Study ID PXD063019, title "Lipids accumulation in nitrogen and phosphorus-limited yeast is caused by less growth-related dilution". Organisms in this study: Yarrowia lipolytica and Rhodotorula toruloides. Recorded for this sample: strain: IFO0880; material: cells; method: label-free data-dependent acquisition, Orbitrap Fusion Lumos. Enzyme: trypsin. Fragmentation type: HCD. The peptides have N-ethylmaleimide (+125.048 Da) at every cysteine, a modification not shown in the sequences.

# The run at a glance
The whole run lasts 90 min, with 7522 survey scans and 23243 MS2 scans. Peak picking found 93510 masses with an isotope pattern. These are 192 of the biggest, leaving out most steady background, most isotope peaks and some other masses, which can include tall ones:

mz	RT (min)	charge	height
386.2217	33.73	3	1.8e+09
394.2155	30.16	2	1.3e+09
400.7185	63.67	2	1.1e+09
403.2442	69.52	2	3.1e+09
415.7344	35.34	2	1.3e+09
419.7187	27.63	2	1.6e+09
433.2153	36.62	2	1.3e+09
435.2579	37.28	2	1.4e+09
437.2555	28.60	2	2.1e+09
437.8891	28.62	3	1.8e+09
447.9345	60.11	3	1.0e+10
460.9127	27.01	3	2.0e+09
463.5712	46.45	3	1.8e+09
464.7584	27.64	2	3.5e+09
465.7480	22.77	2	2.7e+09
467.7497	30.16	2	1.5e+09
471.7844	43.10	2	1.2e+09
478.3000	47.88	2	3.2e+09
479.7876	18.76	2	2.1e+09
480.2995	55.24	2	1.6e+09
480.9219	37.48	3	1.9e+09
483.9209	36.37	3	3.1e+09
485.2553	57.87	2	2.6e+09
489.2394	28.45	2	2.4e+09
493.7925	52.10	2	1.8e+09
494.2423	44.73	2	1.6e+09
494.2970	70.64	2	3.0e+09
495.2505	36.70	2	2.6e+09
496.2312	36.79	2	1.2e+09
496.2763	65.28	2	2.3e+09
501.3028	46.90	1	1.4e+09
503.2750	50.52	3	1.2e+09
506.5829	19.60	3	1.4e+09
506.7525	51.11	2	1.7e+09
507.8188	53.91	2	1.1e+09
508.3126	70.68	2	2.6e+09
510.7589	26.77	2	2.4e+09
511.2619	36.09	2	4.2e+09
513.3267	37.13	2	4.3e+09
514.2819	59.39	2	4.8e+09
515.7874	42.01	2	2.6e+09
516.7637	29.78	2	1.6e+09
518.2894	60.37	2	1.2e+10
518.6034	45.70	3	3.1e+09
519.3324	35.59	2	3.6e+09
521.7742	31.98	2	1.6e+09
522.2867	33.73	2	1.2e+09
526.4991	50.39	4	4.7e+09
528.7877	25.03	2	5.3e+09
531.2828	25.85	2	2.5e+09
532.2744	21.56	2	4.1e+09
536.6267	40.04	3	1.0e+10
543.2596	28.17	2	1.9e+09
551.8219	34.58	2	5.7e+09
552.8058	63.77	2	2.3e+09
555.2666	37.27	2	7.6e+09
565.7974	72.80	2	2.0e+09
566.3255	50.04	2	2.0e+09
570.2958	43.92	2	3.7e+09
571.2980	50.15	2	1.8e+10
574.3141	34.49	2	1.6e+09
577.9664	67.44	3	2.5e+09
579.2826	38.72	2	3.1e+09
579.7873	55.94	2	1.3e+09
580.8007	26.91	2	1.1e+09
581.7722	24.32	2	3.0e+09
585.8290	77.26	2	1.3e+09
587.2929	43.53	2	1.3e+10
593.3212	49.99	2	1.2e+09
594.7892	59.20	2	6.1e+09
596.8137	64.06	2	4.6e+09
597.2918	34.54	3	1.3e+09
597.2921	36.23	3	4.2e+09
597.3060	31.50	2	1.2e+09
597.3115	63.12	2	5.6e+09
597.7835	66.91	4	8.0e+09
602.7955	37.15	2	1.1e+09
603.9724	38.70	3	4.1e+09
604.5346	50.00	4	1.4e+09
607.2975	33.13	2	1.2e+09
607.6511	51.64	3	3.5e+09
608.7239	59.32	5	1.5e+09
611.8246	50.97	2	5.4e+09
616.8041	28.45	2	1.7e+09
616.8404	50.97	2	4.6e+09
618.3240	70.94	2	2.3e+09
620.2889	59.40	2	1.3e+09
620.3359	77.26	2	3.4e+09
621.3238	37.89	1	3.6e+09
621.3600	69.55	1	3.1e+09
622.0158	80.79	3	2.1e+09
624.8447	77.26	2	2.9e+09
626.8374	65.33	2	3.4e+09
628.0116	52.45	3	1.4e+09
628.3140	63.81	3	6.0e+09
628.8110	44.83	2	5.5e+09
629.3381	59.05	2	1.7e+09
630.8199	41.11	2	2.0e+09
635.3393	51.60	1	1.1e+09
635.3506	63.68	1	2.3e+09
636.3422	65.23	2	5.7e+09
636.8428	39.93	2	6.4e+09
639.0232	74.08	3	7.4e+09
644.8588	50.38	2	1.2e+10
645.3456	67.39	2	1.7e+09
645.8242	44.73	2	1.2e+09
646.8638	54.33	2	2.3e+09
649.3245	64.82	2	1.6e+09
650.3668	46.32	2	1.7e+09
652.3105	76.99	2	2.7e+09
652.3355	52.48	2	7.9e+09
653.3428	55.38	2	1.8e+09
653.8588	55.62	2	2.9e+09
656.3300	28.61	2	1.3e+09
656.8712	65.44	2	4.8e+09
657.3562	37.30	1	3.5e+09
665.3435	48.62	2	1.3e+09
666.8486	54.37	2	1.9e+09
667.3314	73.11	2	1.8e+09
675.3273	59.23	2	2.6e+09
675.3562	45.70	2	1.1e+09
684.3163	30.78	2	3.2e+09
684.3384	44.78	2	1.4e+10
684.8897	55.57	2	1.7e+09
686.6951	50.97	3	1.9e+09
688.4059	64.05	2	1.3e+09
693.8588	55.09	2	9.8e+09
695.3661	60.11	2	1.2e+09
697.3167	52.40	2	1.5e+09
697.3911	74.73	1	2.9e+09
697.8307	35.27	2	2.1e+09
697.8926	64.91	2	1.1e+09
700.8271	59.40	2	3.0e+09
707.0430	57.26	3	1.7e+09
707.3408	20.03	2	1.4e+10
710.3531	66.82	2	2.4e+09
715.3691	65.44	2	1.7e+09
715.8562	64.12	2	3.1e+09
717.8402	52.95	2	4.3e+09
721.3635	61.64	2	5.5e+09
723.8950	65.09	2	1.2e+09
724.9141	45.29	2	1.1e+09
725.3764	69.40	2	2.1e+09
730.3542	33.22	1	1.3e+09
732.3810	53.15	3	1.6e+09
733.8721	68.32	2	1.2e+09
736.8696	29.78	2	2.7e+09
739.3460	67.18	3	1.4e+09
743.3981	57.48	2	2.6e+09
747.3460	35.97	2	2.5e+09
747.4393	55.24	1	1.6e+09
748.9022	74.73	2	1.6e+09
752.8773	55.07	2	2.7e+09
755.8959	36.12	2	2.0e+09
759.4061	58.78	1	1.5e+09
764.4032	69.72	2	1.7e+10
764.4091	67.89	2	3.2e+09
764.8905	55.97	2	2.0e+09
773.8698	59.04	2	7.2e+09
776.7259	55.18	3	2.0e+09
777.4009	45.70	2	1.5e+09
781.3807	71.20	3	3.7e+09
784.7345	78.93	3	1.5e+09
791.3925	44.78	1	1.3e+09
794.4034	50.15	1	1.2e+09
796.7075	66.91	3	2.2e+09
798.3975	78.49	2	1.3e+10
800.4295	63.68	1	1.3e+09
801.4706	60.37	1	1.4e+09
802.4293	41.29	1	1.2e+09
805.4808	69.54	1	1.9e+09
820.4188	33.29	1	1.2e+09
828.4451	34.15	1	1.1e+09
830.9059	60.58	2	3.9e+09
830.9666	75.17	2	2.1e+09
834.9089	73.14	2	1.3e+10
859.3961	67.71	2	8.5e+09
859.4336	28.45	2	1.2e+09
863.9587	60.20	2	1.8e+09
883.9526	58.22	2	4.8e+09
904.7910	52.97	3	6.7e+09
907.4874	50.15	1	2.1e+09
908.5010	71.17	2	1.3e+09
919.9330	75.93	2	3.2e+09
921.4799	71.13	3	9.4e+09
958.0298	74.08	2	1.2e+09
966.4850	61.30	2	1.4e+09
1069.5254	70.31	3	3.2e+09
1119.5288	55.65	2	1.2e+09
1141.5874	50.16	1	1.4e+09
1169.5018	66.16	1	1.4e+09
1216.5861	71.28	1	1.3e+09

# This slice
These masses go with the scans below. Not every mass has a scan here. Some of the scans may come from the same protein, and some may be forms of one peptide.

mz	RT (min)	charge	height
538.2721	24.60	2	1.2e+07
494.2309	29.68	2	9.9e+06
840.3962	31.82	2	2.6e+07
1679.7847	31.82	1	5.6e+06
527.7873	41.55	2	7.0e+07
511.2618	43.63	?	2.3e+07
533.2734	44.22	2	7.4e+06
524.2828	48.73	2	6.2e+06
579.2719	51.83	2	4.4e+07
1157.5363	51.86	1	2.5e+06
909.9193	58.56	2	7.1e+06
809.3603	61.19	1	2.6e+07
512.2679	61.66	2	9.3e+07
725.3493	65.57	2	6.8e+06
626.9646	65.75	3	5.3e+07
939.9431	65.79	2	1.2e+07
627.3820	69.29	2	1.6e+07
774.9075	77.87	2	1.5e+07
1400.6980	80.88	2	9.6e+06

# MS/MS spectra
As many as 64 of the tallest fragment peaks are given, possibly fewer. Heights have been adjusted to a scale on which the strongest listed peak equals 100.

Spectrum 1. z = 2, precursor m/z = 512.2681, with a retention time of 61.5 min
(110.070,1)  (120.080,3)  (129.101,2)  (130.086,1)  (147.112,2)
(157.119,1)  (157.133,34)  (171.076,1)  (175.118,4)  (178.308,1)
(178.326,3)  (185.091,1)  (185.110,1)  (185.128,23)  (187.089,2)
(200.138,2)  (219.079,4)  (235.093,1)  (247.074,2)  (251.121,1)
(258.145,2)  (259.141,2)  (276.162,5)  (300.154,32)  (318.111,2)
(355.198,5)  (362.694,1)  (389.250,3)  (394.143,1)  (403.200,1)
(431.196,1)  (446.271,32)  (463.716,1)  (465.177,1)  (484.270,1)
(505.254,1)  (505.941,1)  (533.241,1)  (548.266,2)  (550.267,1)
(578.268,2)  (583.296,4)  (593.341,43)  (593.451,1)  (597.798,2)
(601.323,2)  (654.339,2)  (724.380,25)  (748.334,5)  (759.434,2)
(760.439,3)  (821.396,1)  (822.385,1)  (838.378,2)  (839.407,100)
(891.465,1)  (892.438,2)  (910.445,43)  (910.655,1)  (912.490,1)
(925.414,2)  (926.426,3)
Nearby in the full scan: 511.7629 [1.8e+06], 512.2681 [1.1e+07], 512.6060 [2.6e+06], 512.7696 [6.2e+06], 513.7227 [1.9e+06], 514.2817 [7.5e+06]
Peptide matches:
1) LADMFGITR - 99%
From: BY PROTMAP: gi|472585839|gb|EMS23381.1| R3H domain containing protein [Rhodosporidium toruloides NP11] gi|647395767|emb|CDR37452.1| RHTO0S02e15038g1_1 [Rhodosporidium toruloides] (FGENESH: predicted gene_5.44, A0A0K3CCJ3)
Annotation: [(120.080, "Imm-F"), (157.133, "a2"), (175.118, "y1"), (185.128, "b2"), (219.079, "int(DM-28)"), (247.074, "int(DM)"), (259.141, "y2-17"), (276.162, "y2"), (300.154, "b3"), (318.111, "int(ADM)"), (362.694, "y6^2+"), (389.250, "y3"), (394.143, "int(DMF)"), (403.200, "a4"), (431.196, "b4"), (446.271, "y4"), (465.177, "int(ADMF)"), (550.267, "a5"), (578.268, "b5"), (593.341, "y5"), (724.380, "y6"), (821.396, "y7-18"), (822.385, "y7-17"), (839.407, "y7"), (892.438, "y8-18"), (910.445, "y8")]

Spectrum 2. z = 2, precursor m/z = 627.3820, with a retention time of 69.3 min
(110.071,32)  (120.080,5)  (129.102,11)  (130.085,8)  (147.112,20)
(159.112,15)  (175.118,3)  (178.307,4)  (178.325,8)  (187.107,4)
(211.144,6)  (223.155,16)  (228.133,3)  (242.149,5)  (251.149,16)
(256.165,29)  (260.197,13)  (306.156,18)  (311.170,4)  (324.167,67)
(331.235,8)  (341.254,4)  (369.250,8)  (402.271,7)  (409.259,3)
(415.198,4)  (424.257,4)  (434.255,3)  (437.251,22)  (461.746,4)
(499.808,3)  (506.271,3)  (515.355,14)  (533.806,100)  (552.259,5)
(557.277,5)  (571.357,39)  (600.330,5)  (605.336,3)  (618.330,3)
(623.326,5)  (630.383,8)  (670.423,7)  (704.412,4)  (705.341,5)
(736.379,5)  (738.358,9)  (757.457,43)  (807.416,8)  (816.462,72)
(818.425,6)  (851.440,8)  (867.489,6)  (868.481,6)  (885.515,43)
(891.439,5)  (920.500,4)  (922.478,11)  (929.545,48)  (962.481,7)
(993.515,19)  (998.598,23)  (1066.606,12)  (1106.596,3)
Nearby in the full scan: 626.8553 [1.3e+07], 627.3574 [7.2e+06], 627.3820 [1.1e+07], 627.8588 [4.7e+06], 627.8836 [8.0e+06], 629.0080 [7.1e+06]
Peptide matches:
1) AAILQSVPSLVR - 99%
From: BY PROTMAP: gi|342320239|gb|EGU12181.1| putative Leucine repeat containing protein [Rhodotorula glutinis ATCC 204091] (FGENESH: predicted gene_11.230, A0A0K3CLQ7)
Annotation: [(175.118, "y1"), (256.165, "b3"), (341.254, "a4"), (369.250, "b4"), (434.255, "y8-18^2+"), (499.808, "y9^2+"), (571.357, "y5"), (670.423, "y6"), (757.457, "y7"), (867.489, "b9"), (868.481, "y8-17"), (885.515, "y8"), (998.598, "y9")]
Likely also present: SVHIWDIAALK, charge 2, m/z 626.86; its peaks: y1 147.112, b2 187.107, y2 260.197, b3 324.167, y3 331.235, y4 402.271, b4 437.251, y5 515.355, b5 623.326, y6 630.383, b6 738.358, y7 816.462, b7 851.440, b8 922.478, y8 929.545, b9 993.515, y9 1066.606, b10 1106.596

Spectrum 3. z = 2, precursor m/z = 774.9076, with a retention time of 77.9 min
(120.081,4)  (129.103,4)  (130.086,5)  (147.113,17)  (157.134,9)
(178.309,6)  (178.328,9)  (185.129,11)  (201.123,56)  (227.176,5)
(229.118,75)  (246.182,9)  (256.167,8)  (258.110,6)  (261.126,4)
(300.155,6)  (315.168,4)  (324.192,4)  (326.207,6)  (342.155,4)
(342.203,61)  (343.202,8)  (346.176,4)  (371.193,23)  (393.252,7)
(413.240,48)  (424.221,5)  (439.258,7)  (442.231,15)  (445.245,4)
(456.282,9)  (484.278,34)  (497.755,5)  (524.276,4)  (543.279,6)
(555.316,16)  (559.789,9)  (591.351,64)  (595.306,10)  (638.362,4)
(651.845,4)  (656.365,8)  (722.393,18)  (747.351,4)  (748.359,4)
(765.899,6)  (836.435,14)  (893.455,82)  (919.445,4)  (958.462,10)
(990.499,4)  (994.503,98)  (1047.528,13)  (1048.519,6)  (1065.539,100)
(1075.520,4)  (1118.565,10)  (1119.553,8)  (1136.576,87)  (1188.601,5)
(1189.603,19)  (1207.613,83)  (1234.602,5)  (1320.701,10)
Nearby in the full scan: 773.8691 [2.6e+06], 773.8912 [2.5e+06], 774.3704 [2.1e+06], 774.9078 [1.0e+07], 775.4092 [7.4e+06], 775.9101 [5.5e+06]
Peptide matches:
1) DIIAAATGNMPTFVK - 99%
From: BY PROTMAP: gi|647401808|emb|CDR48163.1| RHTO0S16e02608g1_1 [Rhodosporidium toruloides] (FGENESH: predicted gene_2.224, A0A0K3C686)
Annotation: [(120.081, "Imm-F"), (129.103, "y1-18"), (130.086, "y1-17"), (147.113, "y1"), (157.134, "int(IA-28)"), (185.129, "int(IA)"), (201.123, "a2"), (227.176, "int(II)"), (229.118, "b2"), (246.182, "y2"), (256.167, "int(IAA)"), (315.168, "int(AAAT)"), (324.192, "b3-18"), (342.203, "b3"), (346.176, "int(PTF)"), (393.252, "y3"), (413.240, "b4"), (445.245, "int(PTFV)"), (456.282, "a5"), (484.278, "b5"), (497.755, "y9^2+"), (555.316, "b6"), (559.789, "y11-18^2+"), (591.351, "y5"), (595.306, "y12-18^2+"), (651.845, "y13-18^2+"), (656.365, "b7"), (722.393, "y6"), (765.899, "p-18^2+"), (836.435, "y7"), (893.455, "y8"), (958.462, "b10"), (994.503, "y9"), (1047.528, "y10-18"), (1048.519, "y10-17"), (1065.539, "y10"), (1118.565, "y11-18"), (1119.553, "y11-17"), (1136.576, "y11"), (1189.603, "y12-18"), (1207.613, "y12"), (1320.701, "y13")]

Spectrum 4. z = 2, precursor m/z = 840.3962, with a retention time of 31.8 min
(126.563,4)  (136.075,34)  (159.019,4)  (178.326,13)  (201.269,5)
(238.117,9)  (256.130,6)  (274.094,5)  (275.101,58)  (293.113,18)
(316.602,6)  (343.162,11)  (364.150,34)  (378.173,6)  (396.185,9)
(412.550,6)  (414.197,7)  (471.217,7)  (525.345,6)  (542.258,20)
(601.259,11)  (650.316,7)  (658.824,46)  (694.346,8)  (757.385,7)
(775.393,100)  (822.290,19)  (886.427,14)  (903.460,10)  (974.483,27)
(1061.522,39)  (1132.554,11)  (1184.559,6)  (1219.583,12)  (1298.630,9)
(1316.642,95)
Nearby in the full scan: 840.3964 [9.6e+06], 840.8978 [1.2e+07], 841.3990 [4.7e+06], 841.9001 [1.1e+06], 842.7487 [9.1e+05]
Peptide matches:
1) (ac)-SYAPSASAQPSSQASAK - 99%
From: Uncharacterized protein (FGENESH: predicted gene_2.429, A0A0K3C6U8)
Annotation: [(136.075, "Imm-Y"), (238.117, "int(APS-18)"), (256.130, "int(APS)"), (275.101, "b2-18"), (293.113, "b2"), (343.162, "int(PSAS)"), (364.150, "b3"), (414.197, "int(PSASA)"), (471.217, "int(PSSQA)"), (542.258, "int(PSASAQ)"), (601.259, "b6-18"), (650.316, "y14-17^2+"), (658.824, "y14^2+"), (694.346, "y15^2+"), (757.385, "y8-18"), (775.393, "y8"), (886.427, "y9-17"), (903.460, "y9"), (974.483, "y10"), (1061.522, "y11"), (1132.554, "y12"), (1219.583, "y13"), (1298.630, "y14-18"), (1316.642, "y14")]

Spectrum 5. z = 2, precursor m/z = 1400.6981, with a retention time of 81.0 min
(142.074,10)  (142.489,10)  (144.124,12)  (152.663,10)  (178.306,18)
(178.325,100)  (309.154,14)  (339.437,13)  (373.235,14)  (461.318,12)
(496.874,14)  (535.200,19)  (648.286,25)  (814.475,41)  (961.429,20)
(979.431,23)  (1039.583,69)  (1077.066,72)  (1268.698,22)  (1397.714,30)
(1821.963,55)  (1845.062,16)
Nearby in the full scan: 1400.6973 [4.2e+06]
Peptide matches:
1) SGSTSDLPSFPLDVETQPQPVTDGVVK - 90%
From: Urea carboxylase (AAT19DRAFT_9326, A0A2T0A1U7)
Annotation: [(535.200, "b6"), (648.286, "b7"), (814.475, "y8"), (961.429, "b10-18"), (979.431, "b10"), (1039.583, "y10"), (1077.066, "y20^2+"), (1268.698, "y12"), (1397.714, "y13"), (1821.963, "y17")]

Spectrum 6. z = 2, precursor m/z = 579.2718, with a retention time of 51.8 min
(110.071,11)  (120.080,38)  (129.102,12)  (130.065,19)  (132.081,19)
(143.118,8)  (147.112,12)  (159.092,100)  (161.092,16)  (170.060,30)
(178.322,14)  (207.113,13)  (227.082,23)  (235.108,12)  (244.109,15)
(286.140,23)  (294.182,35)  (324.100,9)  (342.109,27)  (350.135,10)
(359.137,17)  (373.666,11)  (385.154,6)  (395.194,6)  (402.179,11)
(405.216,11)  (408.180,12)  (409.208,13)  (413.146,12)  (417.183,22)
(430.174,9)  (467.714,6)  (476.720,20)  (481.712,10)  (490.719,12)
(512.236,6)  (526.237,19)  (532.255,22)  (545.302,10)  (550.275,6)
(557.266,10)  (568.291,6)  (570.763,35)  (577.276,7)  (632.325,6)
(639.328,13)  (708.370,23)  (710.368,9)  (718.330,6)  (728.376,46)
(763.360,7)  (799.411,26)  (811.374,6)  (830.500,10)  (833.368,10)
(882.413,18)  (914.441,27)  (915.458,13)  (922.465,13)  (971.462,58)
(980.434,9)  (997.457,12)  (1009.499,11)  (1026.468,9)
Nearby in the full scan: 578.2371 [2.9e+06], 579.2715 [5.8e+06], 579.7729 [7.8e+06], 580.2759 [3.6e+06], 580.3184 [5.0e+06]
Peptide matches:
1) WGDAPVHSFAA - 99%
From: BY PROTMAP: gi|472587963|gb|EMS25459.1| alpha 1,2-mannosyltransferase, glycosyltransferase family 15 protein [Rhodosporidium toruloides NP11] gi|647401534|emb|CDR47845.1| RHTO0S15e02674g1_1 [Rhodos... (FGENESH: predicted gene_7.424, A0A0K3CGV9)
Annotation: [(110.071, "Imm-H"), (120.080, "Imm-F"), (159.092, "Imm-W"), (161.092, "y2"), (207.113, "int(SF-28)"), (235.108, "int(SF)"), (244.109, "b2"), (359.137, "b3"), (395.194, "y4"), (402.179, "a4"), (430.174, "b4"), (532.255, "y5"), (568.291, "int(PVHSF)"), (570.763, "p-17^2+"), (639.328, "int(PVHSFA)"), (710.368, "y7-18"), (728.376, "y7"), (763.360, "b7"), (799.411, "y8"), (914.441, "y9"), (971.462, "y10"), (997.457, "b9")]

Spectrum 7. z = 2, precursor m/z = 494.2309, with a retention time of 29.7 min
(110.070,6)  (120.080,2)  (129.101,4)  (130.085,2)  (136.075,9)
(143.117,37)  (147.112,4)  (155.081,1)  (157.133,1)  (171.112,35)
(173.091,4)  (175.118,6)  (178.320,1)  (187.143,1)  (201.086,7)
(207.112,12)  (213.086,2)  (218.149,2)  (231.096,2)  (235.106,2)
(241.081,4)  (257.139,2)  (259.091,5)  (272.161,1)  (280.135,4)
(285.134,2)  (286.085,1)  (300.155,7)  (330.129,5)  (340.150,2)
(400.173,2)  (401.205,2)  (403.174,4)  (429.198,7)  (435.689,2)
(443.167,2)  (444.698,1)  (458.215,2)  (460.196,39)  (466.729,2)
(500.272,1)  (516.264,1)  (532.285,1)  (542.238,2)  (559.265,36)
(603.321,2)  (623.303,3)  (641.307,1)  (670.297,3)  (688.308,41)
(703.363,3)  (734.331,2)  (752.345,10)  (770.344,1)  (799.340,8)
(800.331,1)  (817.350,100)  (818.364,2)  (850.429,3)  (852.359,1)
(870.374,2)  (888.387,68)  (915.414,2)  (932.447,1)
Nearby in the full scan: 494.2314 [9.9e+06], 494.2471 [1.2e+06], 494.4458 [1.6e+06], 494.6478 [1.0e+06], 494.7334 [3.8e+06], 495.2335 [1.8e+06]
Peptide matches:
1) VAEEVGCR - 99%
From: RNA helicase (FGENESH: predicted gene_10.263, A0A0K3CM74)
Annotation: [(143.117, "a2"), (171.112, "b2"), (173.091, "int(AE-28)"), (175.118, "y1"), (201.086, "int(AE)"), (231.096, "int(EE-28)"), (241.081, "int(EE-18)"), (259.091, "int(EE)"), (272.161, "a3"), (280.135, "y4^2+"), (286.085, "int(GC)"), (300.155, "b3"), (330.129, "int(AEE)"), (400.173, "y6-18^2+"), (401.205, "a4"), (403.174, "y2"), (429.198, "b4"), (435.689, "y7-18^2+"), (443.167, "y3-17"), (444.698, "y7^2+"), (460.196, "y3"), (542.238, "y4-17"), (559.265, "y4"), (670.297, "y5-18"), (688.308, "y5"), (799.340, "y6-18"), (817.350, "y6"), (870.374, "y7-18"), (888.387, "y7")]

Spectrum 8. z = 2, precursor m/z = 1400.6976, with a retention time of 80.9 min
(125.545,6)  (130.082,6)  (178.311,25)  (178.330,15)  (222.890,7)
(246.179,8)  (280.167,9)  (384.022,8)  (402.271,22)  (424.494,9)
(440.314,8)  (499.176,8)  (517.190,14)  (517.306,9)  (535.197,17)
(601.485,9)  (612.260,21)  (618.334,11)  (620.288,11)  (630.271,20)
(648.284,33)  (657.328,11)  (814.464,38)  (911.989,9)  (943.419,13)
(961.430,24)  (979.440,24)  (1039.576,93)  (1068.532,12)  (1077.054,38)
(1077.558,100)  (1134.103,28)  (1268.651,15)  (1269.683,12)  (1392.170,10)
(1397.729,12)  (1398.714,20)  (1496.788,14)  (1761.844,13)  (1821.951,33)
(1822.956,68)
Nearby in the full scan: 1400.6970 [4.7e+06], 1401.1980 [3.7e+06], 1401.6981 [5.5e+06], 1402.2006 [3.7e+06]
Same precursor as scan 5 and at about the same time. The peaks in common include that scan's b6, b7, b10, y8, y10, y13, y17 and y20^2+.
Peptide matches:
1) SGSTSDLPSFPLDVETQPQPVTDGVVK - 90%
From: Urea carboxylase (AAT19DRAFT_9326, A0A2T0A1U7)
Annotation: [(246.179, "y2"), (402.271, "y4"), (517.190, "b6-18"), (517.306, "y5"), (535.197, "b6"), (618.334, "y6"), (620.288, "a7"), (630.271, "b7-18"), (648.284, "b7"), (814.464, "y8"), (961.430, "b10-18"), (979.440, "b10"), (1039.576, "y10"), (1068.532, "y20-17^2+"), (1077.054, "y20^2+"), (1392.170, "p-17^2+"), (1397.729, "y13"), (1496.788, "y14"), (1761.844, "b17"), (1821.951, "y17"), (1822.956, "y17 M+1")]

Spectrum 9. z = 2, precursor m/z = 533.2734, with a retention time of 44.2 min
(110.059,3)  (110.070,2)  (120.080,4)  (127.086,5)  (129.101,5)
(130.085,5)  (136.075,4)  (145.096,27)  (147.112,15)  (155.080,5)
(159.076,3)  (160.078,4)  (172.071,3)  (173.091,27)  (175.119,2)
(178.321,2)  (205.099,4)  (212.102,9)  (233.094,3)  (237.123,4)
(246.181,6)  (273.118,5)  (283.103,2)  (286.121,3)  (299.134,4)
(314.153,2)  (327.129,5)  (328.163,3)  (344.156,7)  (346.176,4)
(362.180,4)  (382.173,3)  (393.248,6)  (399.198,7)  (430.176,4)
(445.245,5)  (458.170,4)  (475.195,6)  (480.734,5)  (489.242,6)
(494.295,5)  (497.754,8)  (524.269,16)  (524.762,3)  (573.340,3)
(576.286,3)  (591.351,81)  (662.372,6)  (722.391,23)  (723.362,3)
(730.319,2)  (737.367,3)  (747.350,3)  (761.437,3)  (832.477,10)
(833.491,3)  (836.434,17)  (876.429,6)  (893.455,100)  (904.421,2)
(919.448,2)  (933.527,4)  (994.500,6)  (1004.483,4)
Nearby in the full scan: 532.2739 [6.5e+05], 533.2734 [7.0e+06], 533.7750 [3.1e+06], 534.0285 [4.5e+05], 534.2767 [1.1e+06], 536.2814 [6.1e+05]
Against scan 3, the neutral mass is about 483.27 Da lighter. The peaks in common include that scan's y2, y3, y5, y6, y7, y8, y9 and y9^2+. Moved by the same mass: scan 3's b7 to 173.091 (b2 here), b10 to 475.195 (b5 here).
Peptide matches:
1) ATGNMPTFVK - 99%
From: BY PROTMAP: gi|647401808|emb|CDR48163.1| RHTO0S16e02608g1_1 [Rhodosporidium toruloides] (FGENESH: predicted gene_2.224, A0A0K3C686)
Annotation: [(120.080, "Imm-F"), (129.101, "y1-18"), (130.085, "y1-17"), (145.096, "a2"), (147.112, "y1"), (155.080, "b2-18"), (159.076, "int(TG)"), (172.071, "int(GN)"), (173.091, "b2"), (212.102, "b3-18"), (246.181, "y2"), (273.118, "int(TGN)"), (327.129, "b4-17"), (328.163, "int(PTF-18)"), (344.156, "b4"), (346.176, "int(PTF)"), (393.248, "y3"), (445.245, "int(PTFV)"), (458.170, "b5-17"), (475.195, "b5"), (489.242, "y9-17^2+"), (494.295, "y4"), (497.754, "y9^2+"), (524.269, "p-18^2+"), (524.762, "p-17^2+"), (573.340, "y5-18"), (591.351, "y5"), (722.391, "y6"), (836.434, "y7"), (876.429, "y8-17"), (893.455, "y8"), (994.500, "y9")]

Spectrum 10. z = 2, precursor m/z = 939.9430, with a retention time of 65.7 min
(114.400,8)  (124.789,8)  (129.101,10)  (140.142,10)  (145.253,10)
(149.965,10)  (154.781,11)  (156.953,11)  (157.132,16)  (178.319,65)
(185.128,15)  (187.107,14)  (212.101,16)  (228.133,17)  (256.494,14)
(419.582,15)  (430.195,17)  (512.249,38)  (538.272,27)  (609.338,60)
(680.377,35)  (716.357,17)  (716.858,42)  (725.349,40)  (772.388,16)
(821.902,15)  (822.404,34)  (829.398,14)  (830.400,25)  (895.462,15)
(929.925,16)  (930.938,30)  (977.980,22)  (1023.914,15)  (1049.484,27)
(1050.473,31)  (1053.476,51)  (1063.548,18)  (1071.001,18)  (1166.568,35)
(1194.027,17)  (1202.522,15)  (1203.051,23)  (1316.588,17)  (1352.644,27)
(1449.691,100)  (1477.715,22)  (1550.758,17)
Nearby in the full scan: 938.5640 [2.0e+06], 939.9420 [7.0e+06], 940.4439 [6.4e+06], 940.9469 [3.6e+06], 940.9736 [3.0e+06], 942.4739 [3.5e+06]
Peptide matches:
1) DVNTPWLDPMTAPHER - 90%
From: RNA helicase (FGENESH: predicted gene_10.263, A0A0K3CM74)
Annotation: [(187.107, "a2"), (430.195, "b4"), (512.249, "int(PWLD)"), (538.272, "y4"), (716.357, "y12-18^2+"), (725.349, "y12^2+"), (930.938, "p-18^2+"), (1053.476, "y9"), (1166.568, "y10"), (1352.644, "y11"), (1449.691, "y12"), (1550.758, "y13")]

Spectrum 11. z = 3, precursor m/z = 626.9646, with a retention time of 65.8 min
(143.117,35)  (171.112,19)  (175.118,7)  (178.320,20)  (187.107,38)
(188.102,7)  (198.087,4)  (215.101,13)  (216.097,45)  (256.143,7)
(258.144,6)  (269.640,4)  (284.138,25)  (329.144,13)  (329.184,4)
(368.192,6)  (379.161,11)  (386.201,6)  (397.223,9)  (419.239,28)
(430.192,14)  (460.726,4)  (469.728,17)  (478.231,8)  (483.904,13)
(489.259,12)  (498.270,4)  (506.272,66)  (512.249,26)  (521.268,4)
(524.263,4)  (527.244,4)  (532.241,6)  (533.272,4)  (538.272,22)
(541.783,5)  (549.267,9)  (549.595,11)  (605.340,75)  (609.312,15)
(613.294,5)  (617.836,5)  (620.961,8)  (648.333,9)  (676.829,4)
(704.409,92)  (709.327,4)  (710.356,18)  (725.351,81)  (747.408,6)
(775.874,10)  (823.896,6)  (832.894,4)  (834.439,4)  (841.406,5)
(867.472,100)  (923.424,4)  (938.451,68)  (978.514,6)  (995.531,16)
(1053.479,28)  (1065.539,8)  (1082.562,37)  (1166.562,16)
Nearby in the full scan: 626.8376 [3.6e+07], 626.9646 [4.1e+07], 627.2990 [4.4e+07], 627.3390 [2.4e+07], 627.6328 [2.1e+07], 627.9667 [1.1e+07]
The same neutral mass as scan 10, in a different charge state and at about the same time. Shared peaks include that scan's b4, y4, y9, y10 and y12^2+.
Peptide matches:
1) DVNTPWLDPMTAPHER - 99%
From: RNA helicase (FGENESH: predicted gene_10.263, A0A0K3CM74)
Annotation: [(175.118, "y1"), (187.107, "a2"), (215.101, "b2"), (269.640, "y4^2+"), (329.144, "b3"), (397.223, "int(PWL)"), (430.192, "b4"), (460.726, "y8-18^2+"), (469.728, "y8^2+"), (498.270, "int(TPWL)"), (512.249, "int(PWLD)"), (527.244, "b5"), (538.272, "y4"), (609.312, "y5"), (620.961, "p-18^3+"), (676.829, "y11^2+"), (710.356, "y6"), (725.351, "y12^2+"), (775.874, "y13^2+"), (823.896, "y14-18^2+"), (832.894, "y14^2+"), (841.406, "y7"), (923.424, "b8-18"), (938.451, "y8"), (1053.479, "y9"), (1166.562, "y10")]
Likely also present: GISQYVVSPFR, charge 2, m/z 626.84; its peaks: b2 171.112, b3 258.144, b4 386.201, y3 419.239, y4 506.272, b5 549.267, y5 605.340, b6 648.333, y6 704.409, b7 747.408, b8 834.439, y7 867.472, y8 995.531, y9 1082.562

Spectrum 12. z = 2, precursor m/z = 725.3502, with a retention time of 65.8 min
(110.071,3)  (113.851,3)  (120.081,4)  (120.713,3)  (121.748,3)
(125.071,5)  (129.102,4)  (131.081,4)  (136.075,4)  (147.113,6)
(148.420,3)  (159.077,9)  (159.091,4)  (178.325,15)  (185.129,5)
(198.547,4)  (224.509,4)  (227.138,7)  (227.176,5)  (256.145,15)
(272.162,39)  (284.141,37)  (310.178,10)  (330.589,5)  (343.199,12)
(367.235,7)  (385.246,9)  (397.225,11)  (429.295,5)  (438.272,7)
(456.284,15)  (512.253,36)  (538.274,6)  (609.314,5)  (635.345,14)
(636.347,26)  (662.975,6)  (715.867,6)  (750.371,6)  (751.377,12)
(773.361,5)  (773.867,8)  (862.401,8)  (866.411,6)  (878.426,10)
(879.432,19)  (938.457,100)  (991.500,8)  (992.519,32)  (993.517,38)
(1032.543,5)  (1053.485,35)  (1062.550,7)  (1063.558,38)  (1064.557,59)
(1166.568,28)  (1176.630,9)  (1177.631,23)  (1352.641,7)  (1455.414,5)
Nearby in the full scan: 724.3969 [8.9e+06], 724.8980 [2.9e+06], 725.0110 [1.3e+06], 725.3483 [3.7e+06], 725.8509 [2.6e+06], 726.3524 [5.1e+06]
Relative to scan 10, the neutral mass is about 429.19 Da lighter. The peaks in common include scan 10's y4, y9, y10 and y11.
Peptide matches:
1) PWLDPMTAPHER - 99%
From: RNA helicase (FGENESH: predicted gene_10.263, A0A0K3CM74)
Annotation: [(110.071, "Imm-H"), (159.091, "Imm-W"), (256.145, "a2"), (284.141, "b2"), (397.225, "b3"), (512.253, "b4"), (538.274, "y4"), (938.457, "y8"), (1053.485, "y9"), (1166.568, "y10"), (1352.641, "y11")]

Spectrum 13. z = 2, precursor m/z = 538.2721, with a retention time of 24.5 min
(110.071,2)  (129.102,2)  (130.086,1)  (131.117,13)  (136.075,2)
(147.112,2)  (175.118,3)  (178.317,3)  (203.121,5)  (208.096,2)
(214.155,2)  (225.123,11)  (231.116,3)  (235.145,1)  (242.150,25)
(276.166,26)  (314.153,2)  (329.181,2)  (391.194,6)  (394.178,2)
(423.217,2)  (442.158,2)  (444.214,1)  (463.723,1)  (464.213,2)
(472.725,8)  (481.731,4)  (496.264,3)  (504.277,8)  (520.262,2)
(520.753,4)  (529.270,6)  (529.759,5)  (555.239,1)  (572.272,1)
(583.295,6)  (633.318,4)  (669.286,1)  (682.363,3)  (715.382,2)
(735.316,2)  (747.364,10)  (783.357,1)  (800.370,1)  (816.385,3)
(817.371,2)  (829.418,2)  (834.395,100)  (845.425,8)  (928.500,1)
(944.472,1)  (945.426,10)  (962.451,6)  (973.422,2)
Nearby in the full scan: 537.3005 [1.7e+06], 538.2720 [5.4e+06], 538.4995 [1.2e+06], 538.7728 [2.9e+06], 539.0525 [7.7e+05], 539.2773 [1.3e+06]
Peptide matches:
1) LQSNELDTR - 99%
From: BY PROTMAP: gi|342320572|gb|EGU12512.1| putative Ran GTPase activator [Rhodotorula glutinis ATCC 204091] (FGENESH: predicted gene_7.25, A0A0K3CDJ9)
Annotation: [(175.118, "y1"), (214.155, "a2"), (225.123, "b2-17"), (242.150, "b2"), (276.166, "y2"), (329.181, "b3"), (391.194, "y3"), (472.725, "y8-18^2+"), (481.731, "y8^2+"), (504.277, "y4"), (529.270, "p-18^2+"), (529.759, "p-17^2+"), (555.239, "b5-17"), (572.272, "b5"), (633.318, "y5"), (747.364, "y6"), (783.357, "b7-17"), (800.370, "b7"), (816.385, "y7-18"), (817.371, "y7-17"), (834.395, "y7"), (945.426, "y8-17"), (962.451, "y8")]

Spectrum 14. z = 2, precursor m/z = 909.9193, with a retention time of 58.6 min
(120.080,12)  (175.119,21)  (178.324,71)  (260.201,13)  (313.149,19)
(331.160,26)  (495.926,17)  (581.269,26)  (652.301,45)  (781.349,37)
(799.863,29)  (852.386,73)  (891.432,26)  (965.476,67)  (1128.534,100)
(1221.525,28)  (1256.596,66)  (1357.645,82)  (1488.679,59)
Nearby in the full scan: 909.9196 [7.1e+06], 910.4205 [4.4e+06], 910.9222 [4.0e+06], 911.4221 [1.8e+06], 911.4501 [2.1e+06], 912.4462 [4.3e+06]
Peptide matches:
1) TTQMTQYLAEAGYADR - 99%
From: RNA helicase (FGENESH: predicted gene_10.263, A0A0K3CM74)
Annotation: [(175.119, "y1"), (313.149, "b3-18"), (331.160, "b3"), (581.269, "y5"), (652.301, "y6"), (781.349, "y7"), (799.863, "y14-18^2+"), (852.386, "y8"), (965.476, "y9"), (1128.534, "y10"), (1256.596, "y11"), (1357.645, "y12"), (1488.679, "y13")]

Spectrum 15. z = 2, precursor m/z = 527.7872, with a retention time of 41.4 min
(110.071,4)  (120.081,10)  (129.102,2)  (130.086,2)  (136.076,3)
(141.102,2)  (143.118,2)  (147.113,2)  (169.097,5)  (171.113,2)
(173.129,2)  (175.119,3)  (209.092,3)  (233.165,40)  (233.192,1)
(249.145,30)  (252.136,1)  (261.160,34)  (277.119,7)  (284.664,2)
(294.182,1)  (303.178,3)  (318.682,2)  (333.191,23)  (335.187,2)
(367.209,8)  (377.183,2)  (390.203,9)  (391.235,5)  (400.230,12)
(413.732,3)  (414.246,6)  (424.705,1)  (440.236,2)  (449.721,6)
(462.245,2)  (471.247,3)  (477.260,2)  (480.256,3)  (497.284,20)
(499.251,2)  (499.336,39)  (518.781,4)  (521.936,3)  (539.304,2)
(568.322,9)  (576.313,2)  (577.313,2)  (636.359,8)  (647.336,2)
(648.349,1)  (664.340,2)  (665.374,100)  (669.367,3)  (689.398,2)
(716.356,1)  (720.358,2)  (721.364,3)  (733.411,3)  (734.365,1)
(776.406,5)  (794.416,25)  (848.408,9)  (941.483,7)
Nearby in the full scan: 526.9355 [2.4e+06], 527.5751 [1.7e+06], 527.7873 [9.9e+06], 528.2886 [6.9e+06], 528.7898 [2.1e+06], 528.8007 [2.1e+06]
Peptide matches:
1) IFEPAPPGAR - 99%
From: RNA helicase (FGENESH: predicted gene_10.263, A0A0K3CM74)
Annotation: [(120.081, "Imm-F"), (141.102, "int(PA-28)"), (169.097, "int(PA)"), (175.119, "y1"), (233.165, "a2"), (249.145, "y5^2+"), (252.136, "int(PPG)"), (261.160, "b2"), (277.119, "int(FE)"), (284.664, "y6^2+"), (303.178, "y3"), (333.191, "y7^2+"), (390.203, "b3"), (400.230, "y4"), (462.245, "y9-18^2+"), (471.247, "y9^2+"), (480.256, "y5-17"), (497.284, "y5"), (518.781, "p-18^2+"), (568.322, "y6"), (648.349, "y7-17"), (665.374, "y7"), (776.406, "y8-18"), (794.416, "y8"), (941.483, "y9")]

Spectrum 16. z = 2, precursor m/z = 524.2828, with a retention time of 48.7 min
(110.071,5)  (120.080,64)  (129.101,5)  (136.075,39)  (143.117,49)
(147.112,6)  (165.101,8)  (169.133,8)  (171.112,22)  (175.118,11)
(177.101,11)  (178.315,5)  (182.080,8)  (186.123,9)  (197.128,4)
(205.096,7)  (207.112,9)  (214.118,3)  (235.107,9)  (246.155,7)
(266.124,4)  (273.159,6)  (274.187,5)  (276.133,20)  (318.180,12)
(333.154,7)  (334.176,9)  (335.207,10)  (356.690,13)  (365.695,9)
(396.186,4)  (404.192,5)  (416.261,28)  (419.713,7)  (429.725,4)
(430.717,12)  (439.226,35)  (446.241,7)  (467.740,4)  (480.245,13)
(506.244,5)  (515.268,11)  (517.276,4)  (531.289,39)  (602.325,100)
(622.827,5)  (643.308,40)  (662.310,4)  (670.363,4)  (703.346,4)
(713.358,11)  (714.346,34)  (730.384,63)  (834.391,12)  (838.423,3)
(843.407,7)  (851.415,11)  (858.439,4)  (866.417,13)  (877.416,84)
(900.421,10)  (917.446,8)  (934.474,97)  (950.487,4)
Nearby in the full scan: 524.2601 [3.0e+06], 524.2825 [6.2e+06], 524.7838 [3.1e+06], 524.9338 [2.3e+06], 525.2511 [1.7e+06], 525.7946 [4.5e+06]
Peptide matches:
1) IGFQAN(deam)GLAR - 99%
From: deoxyhypusine synthase (FGENESH: predicted gene_12.117, A0A0K3CSD5)
Annotation: [(120.080, "Imm-F"), (143.117, "a2"), (171.112, "b2"), (175.118, "y1"), (177.101, "int(GF-28)"), (205.096, "int(GF)"), (246.155, "y2"), (276.133, "int(FQ)"), (318.180, "b3"), (333.154, "int(GFQ)"), (365.695, "y7^2+"), (404.192, "int(GFQA)"), (416.261, "y4"), (430.717, "y8-17^2+"), (439.226, "y8^2+"), (446.241, "b4"), (467.740, "y9^2+"), (517.276, "b5"), (531.289, "y5"), (602.325, "y6"), (713.358, "y7-17"), (730.384, "y7"), (917.446, "y9-17"), (934.474, "y9")]

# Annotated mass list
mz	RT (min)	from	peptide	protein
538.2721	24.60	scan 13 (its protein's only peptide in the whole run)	LQSNELDTR	BY PROTMAP: gi|342320572|gb|EGU12512.1| putative Ran GTPase activator [Rhodotorula glutinis ATCC 204091] (A0A0K3CDJ9) (rests on one peptide)
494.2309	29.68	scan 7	VAEEVGCR	RNA helicase (A0A0K3CM74)
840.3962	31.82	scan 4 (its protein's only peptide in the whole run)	(ac)-SYAPSASAQPSSQASAK	Uncharacterized protein (A0A0K3C6U8) (rests on one peptide)
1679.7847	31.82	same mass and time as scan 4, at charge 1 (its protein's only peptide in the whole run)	(ac)-SYAPSASAQPSSQASAK	Uncharacterized protein (A0A0K3C6U8) (rests on one peptide)
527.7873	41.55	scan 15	IFEPAPPGAR	RNA helicase (A0A0K3CM74)
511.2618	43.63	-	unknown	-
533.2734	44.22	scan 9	ATGNMPTFVK	BY PROTMAP: gi|647401808|emb|CDR48163.1| RHTO0S16e02608g1_1 [Rhodosporidium toruloides] (A0A0K3C686)
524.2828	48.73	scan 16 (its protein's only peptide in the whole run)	IGFQAN(deam)GLAR	deoxyhypusine synthase (A0A0K3CSD5) (rests on one peptide)
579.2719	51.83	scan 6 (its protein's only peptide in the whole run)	WGDAPVHSFAA	BY PROTMAP: gi|472587963|gb|EMS25459.1| alpha 1,2-mannosyltransferase, glycosyltransferase family 15 protein [Rhodosporidium toruloides NP11] gi|647401534|emb|CDR47845.1| RHTO0S15e02674g1_1 [Rhodos... (A0A0K3CGV9) (rests on one peptide)
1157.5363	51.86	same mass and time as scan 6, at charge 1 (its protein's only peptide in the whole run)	WGDAPVHSFAA	BY PROTMAP: gi|472587963|gb|EMS25459.1| alpha 1,2-mannosyltransferase, glycosyltransferase family 15 protein [Rhodosporidium toruloides NP11] gi|647401534|emb|CDR47845.1| RHTO0S15e02674g1_1 [Rhodos... (A0A0K3CGV9) (rests on one peptide)
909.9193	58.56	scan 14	TTQMTQYLAEAGYADR	RNA helicase (A0A0K3CM74)
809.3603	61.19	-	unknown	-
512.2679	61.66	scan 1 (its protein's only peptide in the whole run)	LADMFGITR	BY PROTMAP: gi|472585839|gb|EMS23381.1| R3H domain containing protein [Rhodosporidium toruloides NP11] gi|647395767|emb|CDR37452.1| RHTO0S02e15038g1_1 [Rhodosporidium toruloides] (A0A0K3CCJ3) (rests on one peptide)
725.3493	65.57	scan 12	PWLDPMTAPHER	RNA helicase (A0A0K3CM74)
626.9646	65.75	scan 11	DVNTPWLDPMTAPHER	RNA helicase (A0A0K3CM74)
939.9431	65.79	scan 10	DVNTPWLDPMTAPHER	RNA helicase (A0A0K3CM74)
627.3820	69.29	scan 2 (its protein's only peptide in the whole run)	AAILQSVPSLVR	BY PROTMAP: gi|342320239|gb|EGU12181.1| putative Leucine repeat containing protein [Rhodotorula glutinis ATCC 204091] (A0A0K3CLQ7) (rests on one peptide)
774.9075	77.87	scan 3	DIIAAATGNMPTFVK	BY PROTMAP: gi|647401808|emb|CDR48163.1| RHTO0S16e02608g1_1 [Rhodosporidium toruloides] (A0A0K3C686)
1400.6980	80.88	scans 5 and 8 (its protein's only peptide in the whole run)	SGSTSDLPSFPLDVETQPQPVTDGVVK	Urea carboxylase (A0A2T0A1U7) (rests on one peptide)

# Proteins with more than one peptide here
- Scans 3 and 9: 2 peptides of BY PROTMAP: gi|647401808|emb|CDR48163.1| RHTO0S16e02608g1_1 [Rhodosporidium toruloides] (FGENESH: predicted gene_2.224, A0A0K3C686). These scans cover residues 124-138 of its 252 residues.
- Scans 7, 10, 11, 12, 14 and 15: 5 peptides of RNA helicase (FGENESH: predicted gene_10.263, A0A0K3CM74). These scans cover residues 507-522, 599-614, 634-641 and 828-837 of its 1272 residues.